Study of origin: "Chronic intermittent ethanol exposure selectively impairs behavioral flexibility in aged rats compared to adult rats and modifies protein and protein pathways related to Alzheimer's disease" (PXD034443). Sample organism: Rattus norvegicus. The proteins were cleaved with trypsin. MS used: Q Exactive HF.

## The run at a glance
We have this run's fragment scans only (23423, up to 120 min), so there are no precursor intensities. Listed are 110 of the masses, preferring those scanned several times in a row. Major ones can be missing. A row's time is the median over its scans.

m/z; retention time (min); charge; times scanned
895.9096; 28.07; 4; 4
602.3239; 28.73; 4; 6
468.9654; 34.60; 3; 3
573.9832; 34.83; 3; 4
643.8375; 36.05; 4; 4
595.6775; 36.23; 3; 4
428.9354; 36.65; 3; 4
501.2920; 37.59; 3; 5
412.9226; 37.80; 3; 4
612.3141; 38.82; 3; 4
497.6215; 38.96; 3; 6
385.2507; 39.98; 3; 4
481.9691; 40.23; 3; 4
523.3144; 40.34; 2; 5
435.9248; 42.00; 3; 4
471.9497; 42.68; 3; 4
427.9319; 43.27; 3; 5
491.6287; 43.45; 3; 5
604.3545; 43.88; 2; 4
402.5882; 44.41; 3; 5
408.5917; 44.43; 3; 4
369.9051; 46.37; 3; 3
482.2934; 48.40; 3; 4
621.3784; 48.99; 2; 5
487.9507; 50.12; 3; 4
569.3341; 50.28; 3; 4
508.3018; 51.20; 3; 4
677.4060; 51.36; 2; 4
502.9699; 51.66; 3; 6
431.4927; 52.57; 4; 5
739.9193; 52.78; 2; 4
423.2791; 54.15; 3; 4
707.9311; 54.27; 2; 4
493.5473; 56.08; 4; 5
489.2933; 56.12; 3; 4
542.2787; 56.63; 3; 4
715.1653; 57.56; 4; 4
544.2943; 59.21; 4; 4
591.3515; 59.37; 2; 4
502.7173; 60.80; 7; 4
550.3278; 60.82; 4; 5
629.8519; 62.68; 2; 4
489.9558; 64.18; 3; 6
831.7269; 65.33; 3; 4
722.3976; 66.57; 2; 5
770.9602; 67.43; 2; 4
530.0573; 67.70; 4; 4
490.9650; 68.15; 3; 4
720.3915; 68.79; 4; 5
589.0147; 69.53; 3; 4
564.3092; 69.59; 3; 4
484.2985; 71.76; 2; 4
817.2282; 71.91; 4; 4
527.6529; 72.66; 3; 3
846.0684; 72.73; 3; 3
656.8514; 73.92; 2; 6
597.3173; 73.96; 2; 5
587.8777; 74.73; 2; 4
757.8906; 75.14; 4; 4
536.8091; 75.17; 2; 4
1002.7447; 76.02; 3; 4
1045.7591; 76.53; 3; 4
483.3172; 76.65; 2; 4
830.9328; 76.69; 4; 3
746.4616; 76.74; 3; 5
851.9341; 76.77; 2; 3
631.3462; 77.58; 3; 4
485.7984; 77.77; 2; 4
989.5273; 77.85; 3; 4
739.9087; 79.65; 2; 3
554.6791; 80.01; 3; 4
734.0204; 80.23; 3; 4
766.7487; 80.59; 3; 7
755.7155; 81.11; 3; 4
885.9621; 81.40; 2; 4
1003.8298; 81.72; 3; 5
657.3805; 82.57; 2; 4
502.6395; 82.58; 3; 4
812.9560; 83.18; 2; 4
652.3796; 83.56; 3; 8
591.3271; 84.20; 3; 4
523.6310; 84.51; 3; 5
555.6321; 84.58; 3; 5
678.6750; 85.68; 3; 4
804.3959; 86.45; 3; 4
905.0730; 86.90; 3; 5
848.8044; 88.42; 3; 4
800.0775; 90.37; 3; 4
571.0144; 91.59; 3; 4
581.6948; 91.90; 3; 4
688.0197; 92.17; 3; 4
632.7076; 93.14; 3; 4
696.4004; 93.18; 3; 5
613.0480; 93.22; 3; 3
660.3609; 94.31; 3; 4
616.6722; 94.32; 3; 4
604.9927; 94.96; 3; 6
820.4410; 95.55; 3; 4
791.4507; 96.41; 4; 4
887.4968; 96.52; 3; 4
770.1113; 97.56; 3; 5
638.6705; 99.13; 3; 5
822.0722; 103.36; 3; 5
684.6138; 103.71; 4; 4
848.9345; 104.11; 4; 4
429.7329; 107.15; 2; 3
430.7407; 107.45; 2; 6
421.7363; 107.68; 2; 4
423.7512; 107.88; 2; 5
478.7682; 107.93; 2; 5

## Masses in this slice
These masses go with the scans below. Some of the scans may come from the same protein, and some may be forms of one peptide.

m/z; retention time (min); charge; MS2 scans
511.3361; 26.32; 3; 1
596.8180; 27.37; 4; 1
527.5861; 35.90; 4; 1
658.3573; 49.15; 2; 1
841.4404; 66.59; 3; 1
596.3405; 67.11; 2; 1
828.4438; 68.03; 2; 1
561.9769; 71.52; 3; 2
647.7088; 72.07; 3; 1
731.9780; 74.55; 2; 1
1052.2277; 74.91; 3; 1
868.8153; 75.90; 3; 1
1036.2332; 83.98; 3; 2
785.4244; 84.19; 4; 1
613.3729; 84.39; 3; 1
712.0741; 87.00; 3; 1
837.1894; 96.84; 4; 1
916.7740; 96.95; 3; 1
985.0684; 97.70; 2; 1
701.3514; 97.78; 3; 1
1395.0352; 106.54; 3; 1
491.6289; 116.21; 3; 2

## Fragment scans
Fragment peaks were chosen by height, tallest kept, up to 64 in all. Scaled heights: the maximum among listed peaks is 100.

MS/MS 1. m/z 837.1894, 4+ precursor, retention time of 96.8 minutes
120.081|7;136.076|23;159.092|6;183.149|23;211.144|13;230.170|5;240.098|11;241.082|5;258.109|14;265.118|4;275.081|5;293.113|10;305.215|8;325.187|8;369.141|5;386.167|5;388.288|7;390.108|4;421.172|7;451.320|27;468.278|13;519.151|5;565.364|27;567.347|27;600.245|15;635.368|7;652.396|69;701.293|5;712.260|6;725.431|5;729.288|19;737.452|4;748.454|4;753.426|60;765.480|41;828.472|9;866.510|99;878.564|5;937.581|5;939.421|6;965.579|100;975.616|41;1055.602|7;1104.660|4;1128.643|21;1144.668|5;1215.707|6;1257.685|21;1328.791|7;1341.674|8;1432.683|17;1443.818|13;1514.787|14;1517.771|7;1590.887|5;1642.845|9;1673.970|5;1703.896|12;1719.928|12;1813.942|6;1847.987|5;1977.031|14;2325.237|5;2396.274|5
Peak assignments: 965.579 (b5), 866.510 (b4), 652.396 (y3), 753.426 (b3), 765.480 (y4), 975.616 (y6), 451.320 (y1), 567.347 (b2), 565.364 (y2), 136.076 (immonium Y), 183.149 (PL-CO internal), 1257.685 (b7), 1128.643 (b6), 729.288 (PLNC(+57.02)DE internal), 600.245 (PLNC(+57.02)D internal), 258.109 (EQ internal), 1514.787 (b9), 211.144 (PL internal), 468.278 (b1), 1703.896 (y12), 240.098 (EQ-H2O internal), 293.113 (YE internal), 1642.845 (b10), 325.187 (PLN internal), 305.215 (whole tag), 635.368 (y3-NH3), 421.172 (YEQ internal), 159.092 (immonium W), 1813.942 (y13-H2O), 519.151 (NC(+57.02)DE internal), 878.564 (y5), 386.167 (QEQ internal), 275.081 (NC(+57.02) internal), 937.581 (a5), 725.431 (a3), 390.108 (NC(+57.02)D internal), 748.454 (y4-NH3), 1104.660 (y7), 265.118 (YE-CO internal)
ID: (+304.21)-YVWLVYEQEQPLNC(+57.02)DEPILSNK(+304.21)
Assignment confidence: very high, 99%
Runners-up: none

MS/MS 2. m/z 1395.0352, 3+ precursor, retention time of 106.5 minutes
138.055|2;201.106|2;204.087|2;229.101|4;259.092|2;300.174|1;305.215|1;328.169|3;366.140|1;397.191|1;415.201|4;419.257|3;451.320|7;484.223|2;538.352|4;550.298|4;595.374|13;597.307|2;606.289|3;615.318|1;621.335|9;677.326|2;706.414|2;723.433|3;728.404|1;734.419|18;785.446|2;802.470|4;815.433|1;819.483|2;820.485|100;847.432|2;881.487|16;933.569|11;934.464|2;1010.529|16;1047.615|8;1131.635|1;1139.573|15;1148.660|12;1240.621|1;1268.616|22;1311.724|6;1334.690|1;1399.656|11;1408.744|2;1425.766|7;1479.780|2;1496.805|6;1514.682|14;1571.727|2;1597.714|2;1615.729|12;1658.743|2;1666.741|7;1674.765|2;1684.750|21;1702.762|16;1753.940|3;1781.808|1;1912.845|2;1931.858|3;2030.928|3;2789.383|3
Peak assignments: 820.485 (y5), 1268.616 (b8), 1684.750 (b12-H2O), 734.419 (b4), 1010.529 (b6), 881.487 (b5), 1702.762 (b12), 1139.573 (b7), 1514.682 (b10), 595.374 (y3), 1615.729 (b11), 1148.660 (y8), 1399.656 (b9), 933.569 (y6), 621.335 (b3), 1047.615 (y7), 451.320 (y1), 1425.766 (y10), 1496.805 (y11), 1311.724 (y9), 229.101 (PM internal), 550.298 (b2), 538.352 (y2), 802.470 (y5-H2O), 415.201 (SPMV internal), 328.169 (PMV internal), 419.257 (b1), 723.433 (y4), 1753.940 (y14), 1597.714 (b11-H2O), 201.106 (PM-CO internal), 1674.765 (a12), 259.092 (EE internal), 1408.744 (y10-NH3), 1479.780 (y11-NH3), 1912.845 (b14-H2O), 615.318 (PMVSSL internal), 1781.808 (b13-H2O), 1240.621 (a8), 305.215 (whole tag), 1131.635 (y8-NH3)
ID: (+304.21)-NMALFEEEMDTSPMVSSLLSGLANYTNLPQGSK(+304.21)
Assignment confidence: very high, 99%
Runners-up: none

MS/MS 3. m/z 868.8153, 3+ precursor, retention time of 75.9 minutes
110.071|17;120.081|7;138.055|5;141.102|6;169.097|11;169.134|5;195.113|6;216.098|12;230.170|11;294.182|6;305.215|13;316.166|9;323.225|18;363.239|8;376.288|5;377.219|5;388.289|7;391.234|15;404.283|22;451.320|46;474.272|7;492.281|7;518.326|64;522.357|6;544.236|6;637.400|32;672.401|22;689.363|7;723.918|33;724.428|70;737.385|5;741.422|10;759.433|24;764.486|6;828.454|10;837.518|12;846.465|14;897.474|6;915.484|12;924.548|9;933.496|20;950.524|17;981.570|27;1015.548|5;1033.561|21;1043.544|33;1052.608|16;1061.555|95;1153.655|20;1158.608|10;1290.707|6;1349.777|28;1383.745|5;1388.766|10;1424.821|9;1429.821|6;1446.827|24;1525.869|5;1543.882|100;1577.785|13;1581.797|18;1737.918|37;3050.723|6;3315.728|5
Peak assignments: 1543.882 (y12), 1061.555 (b8), 724.428 (y3), 518.326 (b2), 451.320 (y1), 723.918 (y11²⁺), 1043.544 (b8-H2O), 637.400 (y2), 1349.777 (y10), 981.570 (y6), 759.433 (b5), 1446.827 (y11), 404.283 (b1), 672.401 (b4), 1033.561 (a8), 1153.655 (y8), 933.496 (b7), 1052.608 (y7), 391.234 (PPPV internal), 846.465 (b6), 305.215 (whole tag), 216.098 (SQ internal), 915.484 (b7-H2O), 837.518 (y4), 741.422 (b5-H2O), 828.454 (b6-H2O), 1158.608 (b9), 924.548 (y5), 492.281 (PPPVT internal), 294.182 (PPV internal), 195.113 (PP internal), 544.236 (PGSSSQ internal), 1525.869 (y12-H2O), 376.288 (a1)
ID: (+304.21)-VNPGSSSQPPPVTAGSLSWK(+304.21)
Assignment confidence: very high, 99%
Runners-up: none

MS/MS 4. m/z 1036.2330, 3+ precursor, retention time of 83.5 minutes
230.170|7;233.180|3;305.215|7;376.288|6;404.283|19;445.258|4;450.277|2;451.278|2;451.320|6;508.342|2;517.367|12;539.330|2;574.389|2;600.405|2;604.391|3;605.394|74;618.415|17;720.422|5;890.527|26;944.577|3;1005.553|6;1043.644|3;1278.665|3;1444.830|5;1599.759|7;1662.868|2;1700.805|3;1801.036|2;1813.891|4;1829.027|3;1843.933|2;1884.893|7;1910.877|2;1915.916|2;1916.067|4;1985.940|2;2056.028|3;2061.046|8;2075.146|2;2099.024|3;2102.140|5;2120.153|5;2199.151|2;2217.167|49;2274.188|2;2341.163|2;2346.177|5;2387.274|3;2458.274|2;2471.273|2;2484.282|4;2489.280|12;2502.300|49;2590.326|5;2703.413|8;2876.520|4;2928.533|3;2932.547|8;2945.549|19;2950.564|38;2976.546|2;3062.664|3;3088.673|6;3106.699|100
Peak assignments: 3106.699 (prec), 605.394 (y3), 2217.167 (b17), 2502.300 (b20), 890.527 (y6), 404.283 (b1), 618.415 (b3), 517.367 (b2), 2489.280 (y20), 2703.413 (y22), 305.215 (whole tag), 376.288 (a1), 1005.553 (y7), 451.320 (y1), 2590.326 (y21), 2102.140 (b16), 1444.830 (b10), 720.422 (y4), 1916.067 (b15), 2484.282 (b20-H2O), 1829.027 (b14), 1278.665 (y9), 2387.274 (b19), 1043.644 (b7), 944.577 (b6), 508.342 (y2), 2199.151 (b17-H2O), 2274.188 (b18), 1662.868 (y13), 2471.273 (y20-H2O), 1801.036 (a14), 600.405 (b3-H2O)
ID: (+304.21)-VLTPTQVMNRPSSISWDGLDPGK(+304.21)
Assignment confidence: very high, 99%
Runners-up: none

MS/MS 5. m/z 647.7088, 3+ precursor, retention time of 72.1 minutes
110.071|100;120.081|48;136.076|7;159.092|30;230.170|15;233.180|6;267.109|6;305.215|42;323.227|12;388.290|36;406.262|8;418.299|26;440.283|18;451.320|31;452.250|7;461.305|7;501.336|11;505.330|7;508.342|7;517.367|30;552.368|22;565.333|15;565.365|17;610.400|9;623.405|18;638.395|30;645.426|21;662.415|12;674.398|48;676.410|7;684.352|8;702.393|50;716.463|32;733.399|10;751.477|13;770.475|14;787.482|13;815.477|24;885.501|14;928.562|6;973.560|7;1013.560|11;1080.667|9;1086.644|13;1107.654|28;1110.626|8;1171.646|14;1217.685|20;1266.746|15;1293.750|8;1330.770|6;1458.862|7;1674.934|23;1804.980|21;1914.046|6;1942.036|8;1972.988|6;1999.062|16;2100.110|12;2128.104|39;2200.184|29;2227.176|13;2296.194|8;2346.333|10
Peak assignments: 110.071 (immonium H), 702.393 (b3), 120.081 (immonium F), 674.398 (a3), 305.215 (whole tag), 451.320 (y1), 638.395 (b3-CH4SO), 1107.654 (b7-CH4SO), 815.477 (b4), 552.368 (y2), 623.405 (y3), 565.333 (b2), 770.475 (y4), 1171.646 (b7), 885.501 (y5), 751.477 (b4-CH4SO), 787.482 (a4), 501.336 (b2-CH4SO), 1013.560 (y6), 452.250 (b1), 928.562 (b5)
ID: (+304.21)-M(+15.99)LHLIQDFATK(+304.21)
Assignment confidence: very high, 99%
Runners-up: none

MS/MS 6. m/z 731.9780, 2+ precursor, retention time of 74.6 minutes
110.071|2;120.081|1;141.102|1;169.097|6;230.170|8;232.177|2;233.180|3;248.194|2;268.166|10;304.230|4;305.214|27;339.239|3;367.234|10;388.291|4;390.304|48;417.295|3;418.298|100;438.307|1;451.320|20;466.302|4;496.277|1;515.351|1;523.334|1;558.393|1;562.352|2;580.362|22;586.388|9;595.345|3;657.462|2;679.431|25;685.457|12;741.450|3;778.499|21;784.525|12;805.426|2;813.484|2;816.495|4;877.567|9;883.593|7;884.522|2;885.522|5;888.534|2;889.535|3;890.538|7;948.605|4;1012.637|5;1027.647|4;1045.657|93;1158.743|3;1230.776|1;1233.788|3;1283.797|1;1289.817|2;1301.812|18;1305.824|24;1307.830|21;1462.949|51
Peak assignments: 418.298 (b1), 1045.657 (y7), 1462.949 (prec), 390.304 (a1), 305.214 (whole tag), 679.431 (y3), 580.362 (y2), 778.499 (y4), 451.320 (y1), 685.457 (b4), 784.525 (b5), 367.234 (PAVV internal), 268.166 (PAV internal), 877.567 (y5), 586.388 (b3), 883.593 (b6), 169.097 (PA internal), 1012.637 (b7), 466.302 (PAVVV internal), 948.605 (y6), 1027.647 (y7-H2O), 595.345 (PAVVVE internal), 562.352 (y2-H2O), 657.462 (a4), 558.393 (a3), 141.102 (PA-CO internal), 523.334 (y7²⁺), 515.351 (b2)
ID: (+304.21)-IPAVVVEK(+304.21)
Assignment confidence: very high, 99%
Runners-up: none

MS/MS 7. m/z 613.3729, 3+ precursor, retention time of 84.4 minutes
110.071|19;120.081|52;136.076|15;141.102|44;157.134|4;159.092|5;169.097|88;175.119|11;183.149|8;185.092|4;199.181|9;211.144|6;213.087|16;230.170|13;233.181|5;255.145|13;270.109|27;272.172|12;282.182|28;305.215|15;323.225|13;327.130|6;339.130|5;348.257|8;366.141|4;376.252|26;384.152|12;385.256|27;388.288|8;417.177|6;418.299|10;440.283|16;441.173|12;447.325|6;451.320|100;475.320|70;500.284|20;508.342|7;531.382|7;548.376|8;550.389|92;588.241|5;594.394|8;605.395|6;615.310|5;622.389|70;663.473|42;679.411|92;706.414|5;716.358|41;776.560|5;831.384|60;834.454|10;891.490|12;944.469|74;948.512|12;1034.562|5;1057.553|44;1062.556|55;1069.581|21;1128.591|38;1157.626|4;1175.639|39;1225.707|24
Peak assignments: 451.320 (y1), 679.411 (b4), 550.389 (y2), 622.389 (b3), 475.320 (b2), 1062.556 (b8), 120.081 (immonium F), 663.473 (y3), 1175.639 (b9), 270.109 (GPD internal), 376.252 (b1), 213.087 (PD internal), 305.215 (whole tag), 384.152 (PDGN internal), 891.490 (b6), 948.512 (b7), 348.257 (a1), 594.394 (a3), 327.130 (GPDG internal), 447.325 (a2), 417.177 (FGPD internal), 776.560 (y4), 1034.562 (a8), 1157.626 (b9-H2O), 185.092 (PD-CO internal)
ID: (+304.21)-AVFGPDGNLLVK(+304.21)
Assignment confidence: very high, 99%
Runners-up: none

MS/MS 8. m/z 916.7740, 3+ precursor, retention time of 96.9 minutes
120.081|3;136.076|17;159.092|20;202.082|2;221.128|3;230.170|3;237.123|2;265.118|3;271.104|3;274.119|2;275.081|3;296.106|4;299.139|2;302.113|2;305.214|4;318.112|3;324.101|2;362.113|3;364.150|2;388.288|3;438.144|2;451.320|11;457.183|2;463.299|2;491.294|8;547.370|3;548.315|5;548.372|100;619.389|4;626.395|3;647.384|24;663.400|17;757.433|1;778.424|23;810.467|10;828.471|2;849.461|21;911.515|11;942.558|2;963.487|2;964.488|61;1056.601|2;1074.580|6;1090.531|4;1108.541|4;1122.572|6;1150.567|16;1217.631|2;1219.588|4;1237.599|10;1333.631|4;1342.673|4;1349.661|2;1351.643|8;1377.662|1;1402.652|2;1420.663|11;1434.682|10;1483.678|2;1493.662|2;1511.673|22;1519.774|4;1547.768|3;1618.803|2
Peak assignments: 548.372 (y2), 964.488 (b6), 647.384 (b3), 778.424 (b4), 1511.673 (b10), 849.461 (b5), 159.092 (immonium W), 663.400 (y3), 136.076 (immonium Y), 1150.567 (b7), 911.515 (y5), 451.320 (y1), 810.467 (y4), 1237.599 (b8), 1351.643 (b9), 491.294 (b1), 1122.572 (a7), 1074.580 (y6), 548.315 (b2), 1219.588 (b8-H2O), 296.106 (C(+57.02)Y-CO internal), 305.214 (whole tag), 1333.631 (b9-H2O), 619.389 (a3), 275.081 (NC(+57.02) internal), 318.112 (MAD internal), 120.081 (immonium F), 362.113 (SNC(+57.02) internal), 265.118 (YT internal), 324.101 (C(+57.02)Y internal), 274.119 (WS internal), 364.150 (TFD internal), 302.113 (DW internal), 463.299 (a1), 1493.662 (b10-H2O), 438.144 (NC(+57.02)Y internal), 1483.678 (a10), 237.123 (YT-CO internal), 202.082 (SN internal)
ID: (+304.21)-WGVMADWSNC(+57.02)YYTFDPK(+304.21)
Assignment confidence: very high, 99%
Runners-up: none

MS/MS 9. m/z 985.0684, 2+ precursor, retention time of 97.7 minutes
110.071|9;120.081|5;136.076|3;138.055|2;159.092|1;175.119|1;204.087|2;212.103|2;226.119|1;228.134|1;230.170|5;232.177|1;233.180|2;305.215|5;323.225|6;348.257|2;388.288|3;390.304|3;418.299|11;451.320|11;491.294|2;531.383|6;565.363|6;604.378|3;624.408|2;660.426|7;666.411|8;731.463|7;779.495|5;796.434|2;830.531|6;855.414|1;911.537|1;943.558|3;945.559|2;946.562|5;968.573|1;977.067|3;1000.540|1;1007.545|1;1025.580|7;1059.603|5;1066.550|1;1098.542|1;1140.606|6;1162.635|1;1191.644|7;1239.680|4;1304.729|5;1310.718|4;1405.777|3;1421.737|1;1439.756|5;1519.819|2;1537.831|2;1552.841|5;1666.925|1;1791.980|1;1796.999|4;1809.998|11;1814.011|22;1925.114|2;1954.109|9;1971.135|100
Peak assignments: 418.299 (b1), 451.320 (y1), 666.411 (y3), 731.463 (b4), 660.426 (b3), 531.383 (b2), 830.531 (b5), 565.363 (y2), 779.495 (y4), 305.215 (whole tag), 1059.603 (b7), 390.304 (a1), 945.559 (b6), 1421.737 (y10-NH3), 1007.545 (y6-NH3)
ID: (+304.21)-LIEAVDNMLTNK(+304.21)
Assignment confidence: very high, 99%
Runners-up: none

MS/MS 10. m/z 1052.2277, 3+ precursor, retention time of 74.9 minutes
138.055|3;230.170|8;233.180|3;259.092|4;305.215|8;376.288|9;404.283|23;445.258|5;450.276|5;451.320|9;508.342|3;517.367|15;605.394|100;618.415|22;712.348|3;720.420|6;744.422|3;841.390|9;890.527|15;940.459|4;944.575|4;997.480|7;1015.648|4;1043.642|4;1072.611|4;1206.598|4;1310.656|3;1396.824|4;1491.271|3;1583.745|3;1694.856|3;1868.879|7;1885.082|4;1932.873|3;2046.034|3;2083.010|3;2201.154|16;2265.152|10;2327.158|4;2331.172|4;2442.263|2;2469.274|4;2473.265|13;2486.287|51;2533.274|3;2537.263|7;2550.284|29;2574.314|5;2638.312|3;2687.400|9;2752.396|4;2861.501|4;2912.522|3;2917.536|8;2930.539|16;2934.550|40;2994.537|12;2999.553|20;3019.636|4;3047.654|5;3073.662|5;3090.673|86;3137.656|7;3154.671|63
Compared with scan 4, this peptide measures about 47.98 Da heavier. Shared peaks include that scan's b3, b6, b7, y1, y2, y3, y4 and y6. Moved by the same mass: that scan's b17 to 2265.152, b20 to 2550.284, y20 to 2537.263, y21 to 2638.312.
Peak assignments: 605.394 (y3), 3154.671 (prec), 2486.287 (b20-CH4SO), 2550.284 (b20), 404.283 (b1), 618.415 (b3), 2201.154 (b17-CH4SO), 890.527 (y6), 517.367 (b2), 2473.265 (y20-CH4SO), 2265.152 (b17), 376.288 (a1), 451.320 (y1), 2687.400 (y22-CH4SO), 305.215 (whole tag), 2537.263 (y20), 720.420 (y4), 2574.314 (y21-CH4SO), 1015.648 (a7), 1206.598 (y8-NH3), 1396.824 (b10-CH4SO), 944.575 (b6), 1043.642 (b7), 2533.274 (b20-NH3), 508.342 (y2), 1310.656 (y9), 2638.312 (y21), 1694.856 (y13)
ID: (+304.21)-VLTPTQVM(+15.99)NRPSSISW(+31.99)DGLDPGK(+304.21)
Assignment confidence: high, 85%
Runners-up: other - very low, 15%

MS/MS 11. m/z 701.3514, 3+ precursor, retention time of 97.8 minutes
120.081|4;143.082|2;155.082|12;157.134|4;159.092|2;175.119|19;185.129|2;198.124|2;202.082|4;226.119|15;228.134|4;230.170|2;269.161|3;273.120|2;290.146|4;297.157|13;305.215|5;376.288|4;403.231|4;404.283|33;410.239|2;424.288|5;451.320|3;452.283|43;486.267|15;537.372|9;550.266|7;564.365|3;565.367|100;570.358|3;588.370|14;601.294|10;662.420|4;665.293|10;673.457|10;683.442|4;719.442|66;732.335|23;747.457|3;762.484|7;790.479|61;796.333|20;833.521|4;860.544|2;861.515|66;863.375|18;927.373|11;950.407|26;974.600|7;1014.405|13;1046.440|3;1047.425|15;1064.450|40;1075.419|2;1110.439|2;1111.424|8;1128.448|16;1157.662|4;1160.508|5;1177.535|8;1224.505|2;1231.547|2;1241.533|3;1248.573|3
Peak assignments: 565.367 (b2), 719.442 (b4), 861.515 (b6), 790.479 (b5), 452.283 (b1), 1064.450 (y9-CH4SO), 950.407 (y8-CH4SO), 732.335 (y6-CH4SO), 796.333 (y6), 175.119 (y1), 863.375 (y7-CH4SO), 1128.448 (y9), 226.119 (PGA internal), 486.267 (y4-CH4SO), 1014.405 (y8), 297.157 (PGAA internal), 155.082 (PG internal), 927.373 (y7), 665.293 (y5), 601.294 (y5-CH4SO), 537.372 (a2), 1111.424 (y9-NH3), 1177.535 (y10-CH4SO), 762.484 (a5), 974.600 (b7), 550.266 (y4), 305.215 (whole tag), 424.288 (a1), 662.420 (b3), 202.082 (NS internal), 228.134 (LN internal), 833.521 (a6), 1157.662 (b9-H2O), 157.134 (AL-CO internal), 403.231 (y3), 290.146 (y2), 120.081 (immonium F), 1241.533 (y10), 1248.573 (y11-CH4SO), 1224.505 (y10-NH3), 1110.439 (y9-H2O), 185.129 (AL internal), 143.082 (AA internal), 273.120 (y2-NH3), 410.239 (PGAAL internal)
ID: (+304.21)-FIPGAALNSMMDM(+15.99)LDR
Assignment confidence: very high, 99%
Runners-up: none

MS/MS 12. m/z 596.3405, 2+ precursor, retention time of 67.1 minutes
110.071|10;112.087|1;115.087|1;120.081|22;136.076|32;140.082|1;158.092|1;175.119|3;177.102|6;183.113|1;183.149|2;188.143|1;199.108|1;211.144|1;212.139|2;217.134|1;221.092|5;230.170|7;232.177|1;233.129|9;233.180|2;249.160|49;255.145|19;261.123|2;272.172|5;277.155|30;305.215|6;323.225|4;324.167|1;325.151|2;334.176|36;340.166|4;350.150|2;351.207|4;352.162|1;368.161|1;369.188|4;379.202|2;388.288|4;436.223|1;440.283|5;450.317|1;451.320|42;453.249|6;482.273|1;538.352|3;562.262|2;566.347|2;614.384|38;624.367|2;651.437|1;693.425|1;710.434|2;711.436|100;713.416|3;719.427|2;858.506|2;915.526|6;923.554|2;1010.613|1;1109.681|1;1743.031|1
Peak assignments: 711.436 (y3), 249.160 (a2), 451.320 (y1), 614.384 (y2), 334.176 (b3), 136.076 (immonium Y), 277.155 (b2), 120.081 (immonium F), 233.129 (PY-CO internal), 305.215 (whole tag), 915.526 (y5), 221.092 (YG internal), 261.123 (PY internal), 858.506 (y4), 693.425 (y3-H2O), 368.161 (YGF internal)
ID: LYGFPYK(+304.21)
Assignment confidence: high, 95%
Runners-up: none

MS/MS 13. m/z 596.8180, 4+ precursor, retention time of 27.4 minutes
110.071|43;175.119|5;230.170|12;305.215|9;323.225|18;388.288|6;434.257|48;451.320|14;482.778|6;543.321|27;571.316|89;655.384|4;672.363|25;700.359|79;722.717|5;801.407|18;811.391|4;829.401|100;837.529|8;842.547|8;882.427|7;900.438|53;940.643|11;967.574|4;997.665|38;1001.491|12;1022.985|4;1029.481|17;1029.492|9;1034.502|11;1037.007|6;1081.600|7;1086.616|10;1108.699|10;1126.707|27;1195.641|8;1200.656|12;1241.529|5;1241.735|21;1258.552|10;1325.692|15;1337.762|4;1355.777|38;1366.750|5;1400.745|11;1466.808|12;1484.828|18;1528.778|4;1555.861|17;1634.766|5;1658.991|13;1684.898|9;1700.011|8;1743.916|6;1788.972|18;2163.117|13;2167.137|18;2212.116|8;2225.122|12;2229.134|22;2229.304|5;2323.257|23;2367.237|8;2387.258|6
Peak assignments: 829.401 (b4), 571.316 (b2), 700.359 (b3), 900.438 (b5), 434.257 (b1), 110.071 (immonium H), 997.665 (y4), 1355.777 (y7), 1126.707 (y5), 543.321 (a2), 672.363 (a3), 1241.735 (y6), 1484.828 (y8), 801.407 (a4), 1555.861 (y9), 1029.481 (b6), 451.320 (y1), 1466.808 (y8-H2O), 1001.491 (a6), 940.643 (y3), 1258.552 (b8), 1108.699 (y5-H2O), 1684.898 (y10), 305.215 (whole tag), 882.427 (b5-H2O), 1241.529 (b8-NH3), 1337.762 (y7-H2O), 811.391 (b4-H2O)
ID: (+304.21)-EHEEAENN(+0.98)EGGK(+304.21)K(+304.21)
Assignment confidence: high, 90%
Runners-up: (+304.21)-EHEEAEN(+0.98)NEGGK(+304.21)K(+304.21) - very low, 5%
Same sequence; the site is what is uncertain.

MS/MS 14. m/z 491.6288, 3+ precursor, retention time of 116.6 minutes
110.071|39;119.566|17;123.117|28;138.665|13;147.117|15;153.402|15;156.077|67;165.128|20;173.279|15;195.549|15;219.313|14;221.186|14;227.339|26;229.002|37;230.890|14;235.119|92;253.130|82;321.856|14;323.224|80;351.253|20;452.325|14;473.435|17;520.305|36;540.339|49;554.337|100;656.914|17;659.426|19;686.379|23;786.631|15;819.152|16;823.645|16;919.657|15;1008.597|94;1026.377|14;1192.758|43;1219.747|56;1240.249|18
Peak assignments: -
ID: no peptide assigned

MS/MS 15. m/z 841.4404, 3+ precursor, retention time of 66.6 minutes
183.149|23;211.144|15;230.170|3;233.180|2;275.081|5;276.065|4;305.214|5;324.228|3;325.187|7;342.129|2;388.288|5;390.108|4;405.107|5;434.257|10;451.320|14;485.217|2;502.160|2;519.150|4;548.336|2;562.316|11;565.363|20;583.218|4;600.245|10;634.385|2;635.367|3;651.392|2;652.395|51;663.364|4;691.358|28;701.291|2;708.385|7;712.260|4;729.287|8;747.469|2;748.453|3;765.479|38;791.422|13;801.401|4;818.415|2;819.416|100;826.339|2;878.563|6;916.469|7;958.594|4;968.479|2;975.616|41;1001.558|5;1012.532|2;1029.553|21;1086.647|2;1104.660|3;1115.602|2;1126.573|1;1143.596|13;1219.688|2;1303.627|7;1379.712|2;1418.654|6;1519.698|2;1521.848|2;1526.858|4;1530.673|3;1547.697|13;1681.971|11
Relative to scan 1, the neutral mass is about 823.43 Da lighter. The peaks in common include that scan's y1, y2, y3, y4, y5, y6 and y7. Shifted by that mass: that scan's b7 to 434.257 (b1 here), b9 to 691.358 (b3 here), b10 to 819.416 (b4 here).
Peak assignments: 819.416 (b4), 652.395 (y3), 975.616 (y6), 765.479 (y4), 691.358 (b3), 183.149 (PL-CO internal), 1029.553 (b6), 565.363 (y2), 211.144 (PL internal), 451.320 (y1), 1547.697 (b10), 791.422 (a4), 1143.596 (b7), 562.316 (b2), 600.245 (PLNC(+57.02)D internal), 434.257 (b1), 729.287 (PLNC(+57.02)DE internal), 1303.627 (b8), 325.187 (PLN internal), 916.469 (b5), 1418.654 (b9), 878.563 (y5), 305.214 (whole tag), 1001.558 (a6), 275.081 (NC(+57.02) internal), 405.107 (C(+57.02)DE internal), 390.108 (NC(+57.02)D internal), 801.401 (b4-H2O), 276.065 (C(+57.02)D internal), 519.150 (NC(+57.02)DE internal), 958.594 (y6-NH3), 663.364 (a3), 324.228 (PIL internal), 748.453 (y4-NH3), 635.367 (y3-NH3), 1530.673 (b10-NH3), 1104.660 (y7), 1219.688 (y8), 342.129 (DEP internal), 1086.647 (y7-H2O), 485.217 (PLNC(+57.02) internal), 548.336 (y2-NH3), 634.385 (y3-H2O), 1519.698 (a10), 1012.532 (b6-NH3), 502.160 (C(+57.02)DEP internal), 1115.602 (a7), 747.469 (y4-H2O), 1379.712 (y9), 1126.573 (b7-NH3)
ID: (+304.21)-EQEQPLNC(+57.02)DEPILSNK(+304.21)
Assignment confidence: very high, 99%
Runners-up: none

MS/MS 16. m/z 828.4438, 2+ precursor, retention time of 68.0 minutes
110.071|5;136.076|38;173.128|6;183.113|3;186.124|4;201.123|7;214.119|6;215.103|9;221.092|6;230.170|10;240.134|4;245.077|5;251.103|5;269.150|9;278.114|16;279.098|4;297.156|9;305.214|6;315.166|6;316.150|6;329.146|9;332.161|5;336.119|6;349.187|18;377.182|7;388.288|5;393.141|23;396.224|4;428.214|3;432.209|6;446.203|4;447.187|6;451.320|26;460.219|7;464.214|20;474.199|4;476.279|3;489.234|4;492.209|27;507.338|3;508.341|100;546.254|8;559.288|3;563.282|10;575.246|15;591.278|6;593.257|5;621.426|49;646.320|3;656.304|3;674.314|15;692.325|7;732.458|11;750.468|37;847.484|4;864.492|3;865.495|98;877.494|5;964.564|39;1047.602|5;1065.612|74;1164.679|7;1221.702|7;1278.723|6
Peak assignments: 508.341 (y2), 865.495 (y5), 1065.612 (y7), 621.426 (y3), 964.564 (y6), 136.076 (immonium Y), 750.468 (y4), 492.209 (b5), 451.320 (y1), 393.141 (DYGG internal), 464.214 (a5), 278.114 (YGG internal), 674.314 (b7-H2O), 732.458 (y4-H2O), 563.282 (a6), 215.103 (b2), 377.182 (YGGV internal), 201.123 (VT internal), 692.325 (b7), 1221.702 (y9), 1164.679 (y8), 221.092 (YG internal), 1278.723 (y10), 316.150 (TVD internal), 591.278 (b6), 305.214 (whole tag), 214.119 (GGV internal), 315.166 (GGVT internal), 336.119 (DYG internal), 173.128 (VT-CO internal), 1047.602 (y7-H2O), 251.103 (DY-CO internal), 245.077 (DE internal), 474.199 (b5-H2O), 847.484 (y5-H2O), 279.098 (DY internal), 183.113 (VT-H2O internal)
ID: VDYGGVTVDELGK(+304.21)
Assignment confidence: very high, 99%
Runners-up: none

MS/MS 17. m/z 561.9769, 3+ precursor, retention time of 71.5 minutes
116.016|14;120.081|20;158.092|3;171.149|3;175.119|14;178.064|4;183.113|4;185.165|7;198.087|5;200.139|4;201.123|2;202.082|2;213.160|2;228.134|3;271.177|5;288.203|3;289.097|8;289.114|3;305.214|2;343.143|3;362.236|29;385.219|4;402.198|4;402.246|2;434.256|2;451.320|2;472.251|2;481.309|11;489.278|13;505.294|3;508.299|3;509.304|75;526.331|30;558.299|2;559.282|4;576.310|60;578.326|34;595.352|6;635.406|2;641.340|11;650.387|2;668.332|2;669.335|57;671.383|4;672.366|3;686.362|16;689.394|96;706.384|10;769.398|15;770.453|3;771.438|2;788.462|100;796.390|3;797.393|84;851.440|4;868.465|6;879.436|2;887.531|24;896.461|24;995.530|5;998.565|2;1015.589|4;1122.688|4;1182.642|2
Peak assignments: 788.462 (y7), 689.394 (y6), 797.393 (b4), 509.304 (b2), 576.310 (y5), 669.335 (b3), 362.236 (b1), 896.461 (b5), 887.531 (y8), 120.081 (immonium F), 769.398 (a4), 175.119 (y1), 489.278 (y4), 481.309 (a2), 641.340 (a3), 289.097 (C(+57.02)Q internal), 185.165 (VI-CO internal), 868.465 (a5), 995.530 (b6), 271.177 (y2-NH3), 1015.589 (y9), 385.219 (y3-NH3), 671.383 (y6-H2O), 183.113 (IS-H2O internal), 200.139 (QV-CO internal), 402.198 (ISSN internal), 559.282 (y5-NH3), 508.299 (y9²⁺), 770.453 (y7-H2O), 288.203 (y2), 672.366 (y6-NH3), 289.114 (SSN internal), 158.092 (y1-NH3), 228.134 (QV internal), 201.123 (IS internal), 402.246 (y3), 771.438 (y7-NH3), 213.160 (VI internal), 202.082 (SN internal), 879.436 (b5-NH3), 305.214 (whole tag), 472.251 (y4-NH3), 558.299 (y5-H2O), 998.565 (y9-NH3)
ID: (+304.21)-GFC(+57.02)QVVISSNLR
Assignment confidence: very high, 99%
Runners-up: none

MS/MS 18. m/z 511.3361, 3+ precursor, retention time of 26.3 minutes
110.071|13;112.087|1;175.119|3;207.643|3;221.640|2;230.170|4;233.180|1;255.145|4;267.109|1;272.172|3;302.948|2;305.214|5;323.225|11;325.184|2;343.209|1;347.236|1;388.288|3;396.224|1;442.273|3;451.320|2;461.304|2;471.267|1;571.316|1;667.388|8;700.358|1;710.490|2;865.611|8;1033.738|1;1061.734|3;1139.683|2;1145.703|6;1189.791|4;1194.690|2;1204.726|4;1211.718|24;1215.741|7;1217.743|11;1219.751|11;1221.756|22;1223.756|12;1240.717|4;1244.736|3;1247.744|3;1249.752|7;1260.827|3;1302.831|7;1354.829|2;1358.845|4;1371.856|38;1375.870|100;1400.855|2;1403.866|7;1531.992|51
Peak assignments: 1531.992 (prec), 667.388 (y6), 865.611 (b2), 305.214 (whole tag), 1189.791 (b5), 255.145 (y2-NH3), 175.119 (y1), 1061.734 (b4), 272.172 (y2), 1260.827 (b6), 1033.738 (a4), 343.209 (y3), 471.267 (y4), 112.087 (immonium R-NH3)
ID: K(+304.21)K(+304.21)PVQAPR
Assignment confidence: high, 85%
Runners-up: other - very low, 15%

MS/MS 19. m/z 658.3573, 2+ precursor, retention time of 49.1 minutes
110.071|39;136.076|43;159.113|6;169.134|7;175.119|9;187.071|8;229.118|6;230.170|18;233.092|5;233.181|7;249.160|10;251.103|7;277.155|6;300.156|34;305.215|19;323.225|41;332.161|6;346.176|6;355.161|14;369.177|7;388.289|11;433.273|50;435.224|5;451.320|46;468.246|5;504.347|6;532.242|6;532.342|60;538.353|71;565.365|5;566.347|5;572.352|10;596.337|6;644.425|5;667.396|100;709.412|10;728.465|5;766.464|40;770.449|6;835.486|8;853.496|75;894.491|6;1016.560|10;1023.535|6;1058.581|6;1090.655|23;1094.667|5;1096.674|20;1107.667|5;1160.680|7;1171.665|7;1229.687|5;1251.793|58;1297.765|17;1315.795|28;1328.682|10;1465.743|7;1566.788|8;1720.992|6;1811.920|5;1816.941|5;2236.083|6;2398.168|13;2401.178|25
Peak assignments: 667.396 (y3), 853.496 (y5), 538.353 (y2), 451.320 (y1), 136.076 (immonium Y), 766.464 (y4), 300.156 (b3), 305.215 (whole tag), 1016.560 (y6), 835.486 (y5-H2O), 187.071 (b2), 532.242 (b5-H2O)
ID: ADLYSVESK(+304.21)
Assignment confidence: very high, 99%
Runners-up: none

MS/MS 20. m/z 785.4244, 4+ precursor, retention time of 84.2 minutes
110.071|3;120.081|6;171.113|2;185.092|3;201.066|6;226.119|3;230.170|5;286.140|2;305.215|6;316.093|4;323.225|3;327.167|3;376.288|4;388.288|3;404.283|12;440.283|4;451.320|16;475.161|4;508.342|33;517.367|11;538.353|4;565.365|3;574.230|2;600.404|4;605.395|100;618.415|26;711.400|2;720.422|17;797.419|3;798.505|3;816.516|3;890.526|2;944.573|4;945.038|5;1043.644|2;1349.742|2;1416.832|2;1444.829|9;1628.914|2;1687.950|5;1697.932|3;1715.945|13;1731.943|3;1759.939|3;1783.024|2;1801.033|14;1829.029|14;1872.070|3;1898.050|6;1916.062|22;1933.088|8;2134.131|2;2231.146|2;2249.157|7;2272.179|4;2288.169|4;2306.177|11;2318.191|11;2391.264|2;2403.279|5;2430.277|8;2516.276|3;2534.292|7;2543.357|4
Relative to scan 10, this peptide measures about 15.99 Da lighter. Shared peaks include that scan's b3, b6, b7, y1, y2, y3, y4 and y6. Moved by the same mass: scan 10's b17 to 2249.157, b20 to 2534.292.
Peak assignments: 605.395 (y3), 508.342 (y2), 618.415 (b3), 1916.062 (b15), 720.422 (y4), 451.320 (y1), 1801.033 (a14), 1829.029 (b14), 1715.945 (b13), 404.283 (b1), 517.367 (b2), 2306.177 (b18), 1444.829 (b10), 2534.292 (b20), 2249.157 (b17), 1898.050 (b15-H2O), 305.215 (whole tag), 1687.950 (a13), 376.288 (a1), 600.404 (b3-H2O), 944.573 (b6), 2288.169 (b18-H2O), 1697.932 (b13-H2O), 185.092 (PS internal), 816.516 (b5), 798.505 (b5-H2O), 2516.276 (b20-H2O), 327.167 (PTQ internal), 1043.644 (b7), 1628.914 (b12), 171.113 (GL internal), 2231.146 (b17-H2O), 1416.832 (a10), 890.526 (y6), 2134.131 (b16), 286.140 (DGL internal)
ID: (+304.21)-VLTPTQVMNRPSSISW(+31.99)DGLDPGK(+304.21)
Assignment confidence: high, 90%
Runners-up: none

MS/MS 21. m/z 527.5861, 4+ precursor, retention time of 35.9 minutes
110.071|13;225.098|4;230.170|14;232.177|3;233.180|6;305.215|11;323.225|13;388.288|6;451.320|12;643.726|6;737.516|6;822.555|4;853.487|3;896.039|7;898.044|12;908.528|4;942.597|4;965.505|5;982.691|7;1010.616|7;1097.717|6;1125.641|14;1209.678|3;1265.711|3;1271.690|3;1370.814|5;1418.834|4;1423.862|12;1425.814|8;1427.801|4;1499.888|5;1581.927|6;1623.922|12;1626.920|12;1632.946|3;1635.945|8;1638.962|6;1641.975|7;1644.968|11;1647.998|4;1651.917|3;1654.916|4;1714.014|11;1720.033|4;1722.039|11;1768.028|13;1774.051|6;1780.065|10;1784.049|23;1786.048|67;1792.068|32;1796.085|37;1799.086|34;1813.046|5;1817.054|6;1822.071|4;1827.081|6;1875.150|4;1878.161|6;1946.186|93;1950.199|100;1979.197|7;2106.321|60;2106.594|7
Peak assignments: 1125.641 (b5), 451.320 (y1), 305.215 (whole tag), 982.691 (y3), 1010.616 (b4), 737.516 (b1), 1097.717 (y4), 1370.814 (y7)
ID: (+304.21)-K(+304.21)SADDVK(+304.21)K(+304.21)
Assignment confidence: high, 90%
Runners-up: none

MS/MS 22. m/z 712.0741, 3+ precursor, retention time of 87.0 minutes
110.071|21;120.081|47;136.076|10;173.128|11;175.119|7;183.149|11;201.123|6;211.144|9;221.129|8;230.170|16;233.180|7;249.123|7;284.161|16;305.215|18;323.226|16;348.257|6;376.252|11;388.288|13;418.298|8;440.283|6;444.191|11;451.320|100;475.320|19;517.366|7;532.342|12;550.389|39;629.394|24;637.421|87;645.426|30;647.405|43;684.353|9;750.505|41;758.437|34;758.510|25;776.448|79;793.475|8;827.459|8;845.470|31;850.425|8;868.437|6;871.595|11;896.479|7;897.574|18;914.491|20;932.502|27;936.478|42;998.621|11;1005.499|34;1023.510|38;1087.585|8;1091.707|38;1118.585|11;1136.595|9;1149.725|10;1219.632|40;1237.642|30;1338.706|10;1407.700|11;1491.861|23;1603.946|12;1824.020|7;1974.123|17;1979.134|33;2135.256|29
Peak assignments: 451.320 (y1), 637.421 (y3), 776.448 (b5), 120.081 (immonium F), 647.405 (b4), 936.478 (b6), 750.505 (y4), 1219.632 (b9-H2O), 550.389 (y2), 1023.510 (b7), 1005.499 (b7-H2O), 758.437 (b5-H2O), 1237.642 (b9), 629.394 (b4-H2O), 475.320 (b2), 897.574 (y5), 305.215 (whole tag), 1118.585 (b8-H2O), 173.128 (SL-CO internal), 376.252 (b1), 998.621 (y6), 1136.595 (b8), 221.129 (TF-CO internal), 249.123 (TF internal), 348.257 (a1), 201.123 (SL internal), 440.283 (y5-H2O²⁺)
ID: (+304.21)-AVATEC(+57.02)SLTFLSVK(+304.21)
Assignment confidence: very high, 99%
Runners-up: none

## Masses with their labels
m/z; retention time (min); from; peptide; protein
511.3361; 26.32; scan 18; K(+304.21)K(+304.21)PVQAPR; Slc12a5
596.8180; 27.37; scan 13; (+304.21)-EHEEAENN(+0.98)EGGK(+304.21)K(+304.21) (site uncertain); Slc12a5
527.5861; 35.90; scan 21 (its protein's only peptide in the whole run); (+304.21)-K(+304.21)SADDVK(+304.21)K(+304.21); Pvalb (rests on one peptide)
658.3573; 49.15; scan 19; ADLYSVESK(+304.21); Nit2
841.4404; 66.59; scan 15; (+304.21)-EQEQPLNC(+57.02)DEPILSNK(+304.21); Pebp1
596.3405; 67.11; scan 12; LYGFPYK(+304.21); Dync1li1
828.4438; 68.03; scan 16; VDYGGVTVDELGK(+304.21); Pebp1
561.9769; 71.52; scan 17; (+304.21)-GFC(+57.02)QVVISSNLR; Slc12a5
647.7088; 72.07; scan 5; (+304.21)-M(+15.99)LHLIQDFATK(+304.21); Iars2
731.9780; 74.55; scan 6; (+304.21)-IPAVVVEK(+304.21); Dync1li1
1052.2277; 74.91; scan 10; (+304.21)-VLTPTQVM(+15.99)NRPSSISW(+31.99)DGLDPGK(+304.21); Pebp1
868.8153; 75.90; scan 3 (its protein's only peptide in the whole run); (+304.21)-VNPGSSSQPPPVTAGSLSWK(+304.21); Lmo4 (rests on one peptide)
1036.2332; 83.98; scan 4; (+304.21)-VLTPTQVMNRPSSISWDGLDPGK(+304.21); Pebp1
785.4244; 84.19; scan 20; (+304.21)-VLTPTQVMNRPSSISW(+31.99)DGLDPGK(+304.21); Pebp1
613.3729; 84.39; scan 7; (+304.21)-AVFGPDGNLLVK(+304.21); Nit2
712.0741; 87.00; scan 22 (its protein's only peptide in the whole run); (+304.21)-AVATEC(+57.02)SLTFLSVK(+304.21); Pex6 (rests on one peptide)
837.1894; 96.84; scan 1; (+304.21)-YVWLVYEQEQPLNC(+57.02)DEPILSNK(+304.21); Pebp1
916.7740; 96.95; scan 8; (+304.21)-WGVMADWSNC(+57.02)YYTFDPK(+304.21); Iars2
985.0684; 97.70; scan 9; (+304.21)-LIEAVDNMLTNK(+304.21); Ehd4
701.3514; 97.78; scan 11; (+304.21)-FIPGAALNSMMDM(+15.99)LDR; Iars2
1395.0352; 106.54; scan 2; (+304.21)-NMALFEEEMDTSPMVSSLLSGLANYTNLPQGSK(+304.21); Slc12a5
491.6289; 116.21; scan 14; unknown; -

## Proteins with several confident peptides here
- Scans 1, 4, 10, 15, 16 and 20: 4 peptides of Phosphatidylethanolamine-binding protein 1 (Pebp1, P31044). These scans cover residues 27-62 and 120-141 of its 187 residues.
- Scans 2, 13, 17 and 18: 4 peptides of Solute carrier family 12 member 5 (Slc12a5, Q63633). These scans cover residues 67-119 and 763-774 of its 1139 residues.
- Scans 5, 8 and 11: 3 peptides of Isoleucine--tRNA ligase, mitochondrial (Iars2, A0A0G2K261). These scans cover residues 202-218, 501-516 and 759-769 of its 986 residues.
- Scans 6 and 12: 2 peptides of Cytoplasmic dynein 1 light intermediate chain 1 (Dync1li1, Q9QXU8). These scans cover residues 304-318 of its 523 residues.
- Scans 7 and 19: 2 peptides of Omega-amidase NIT2 (Nit2, Q497B0). These scans cover residues 98-109 and 266-274 of its 276 residues.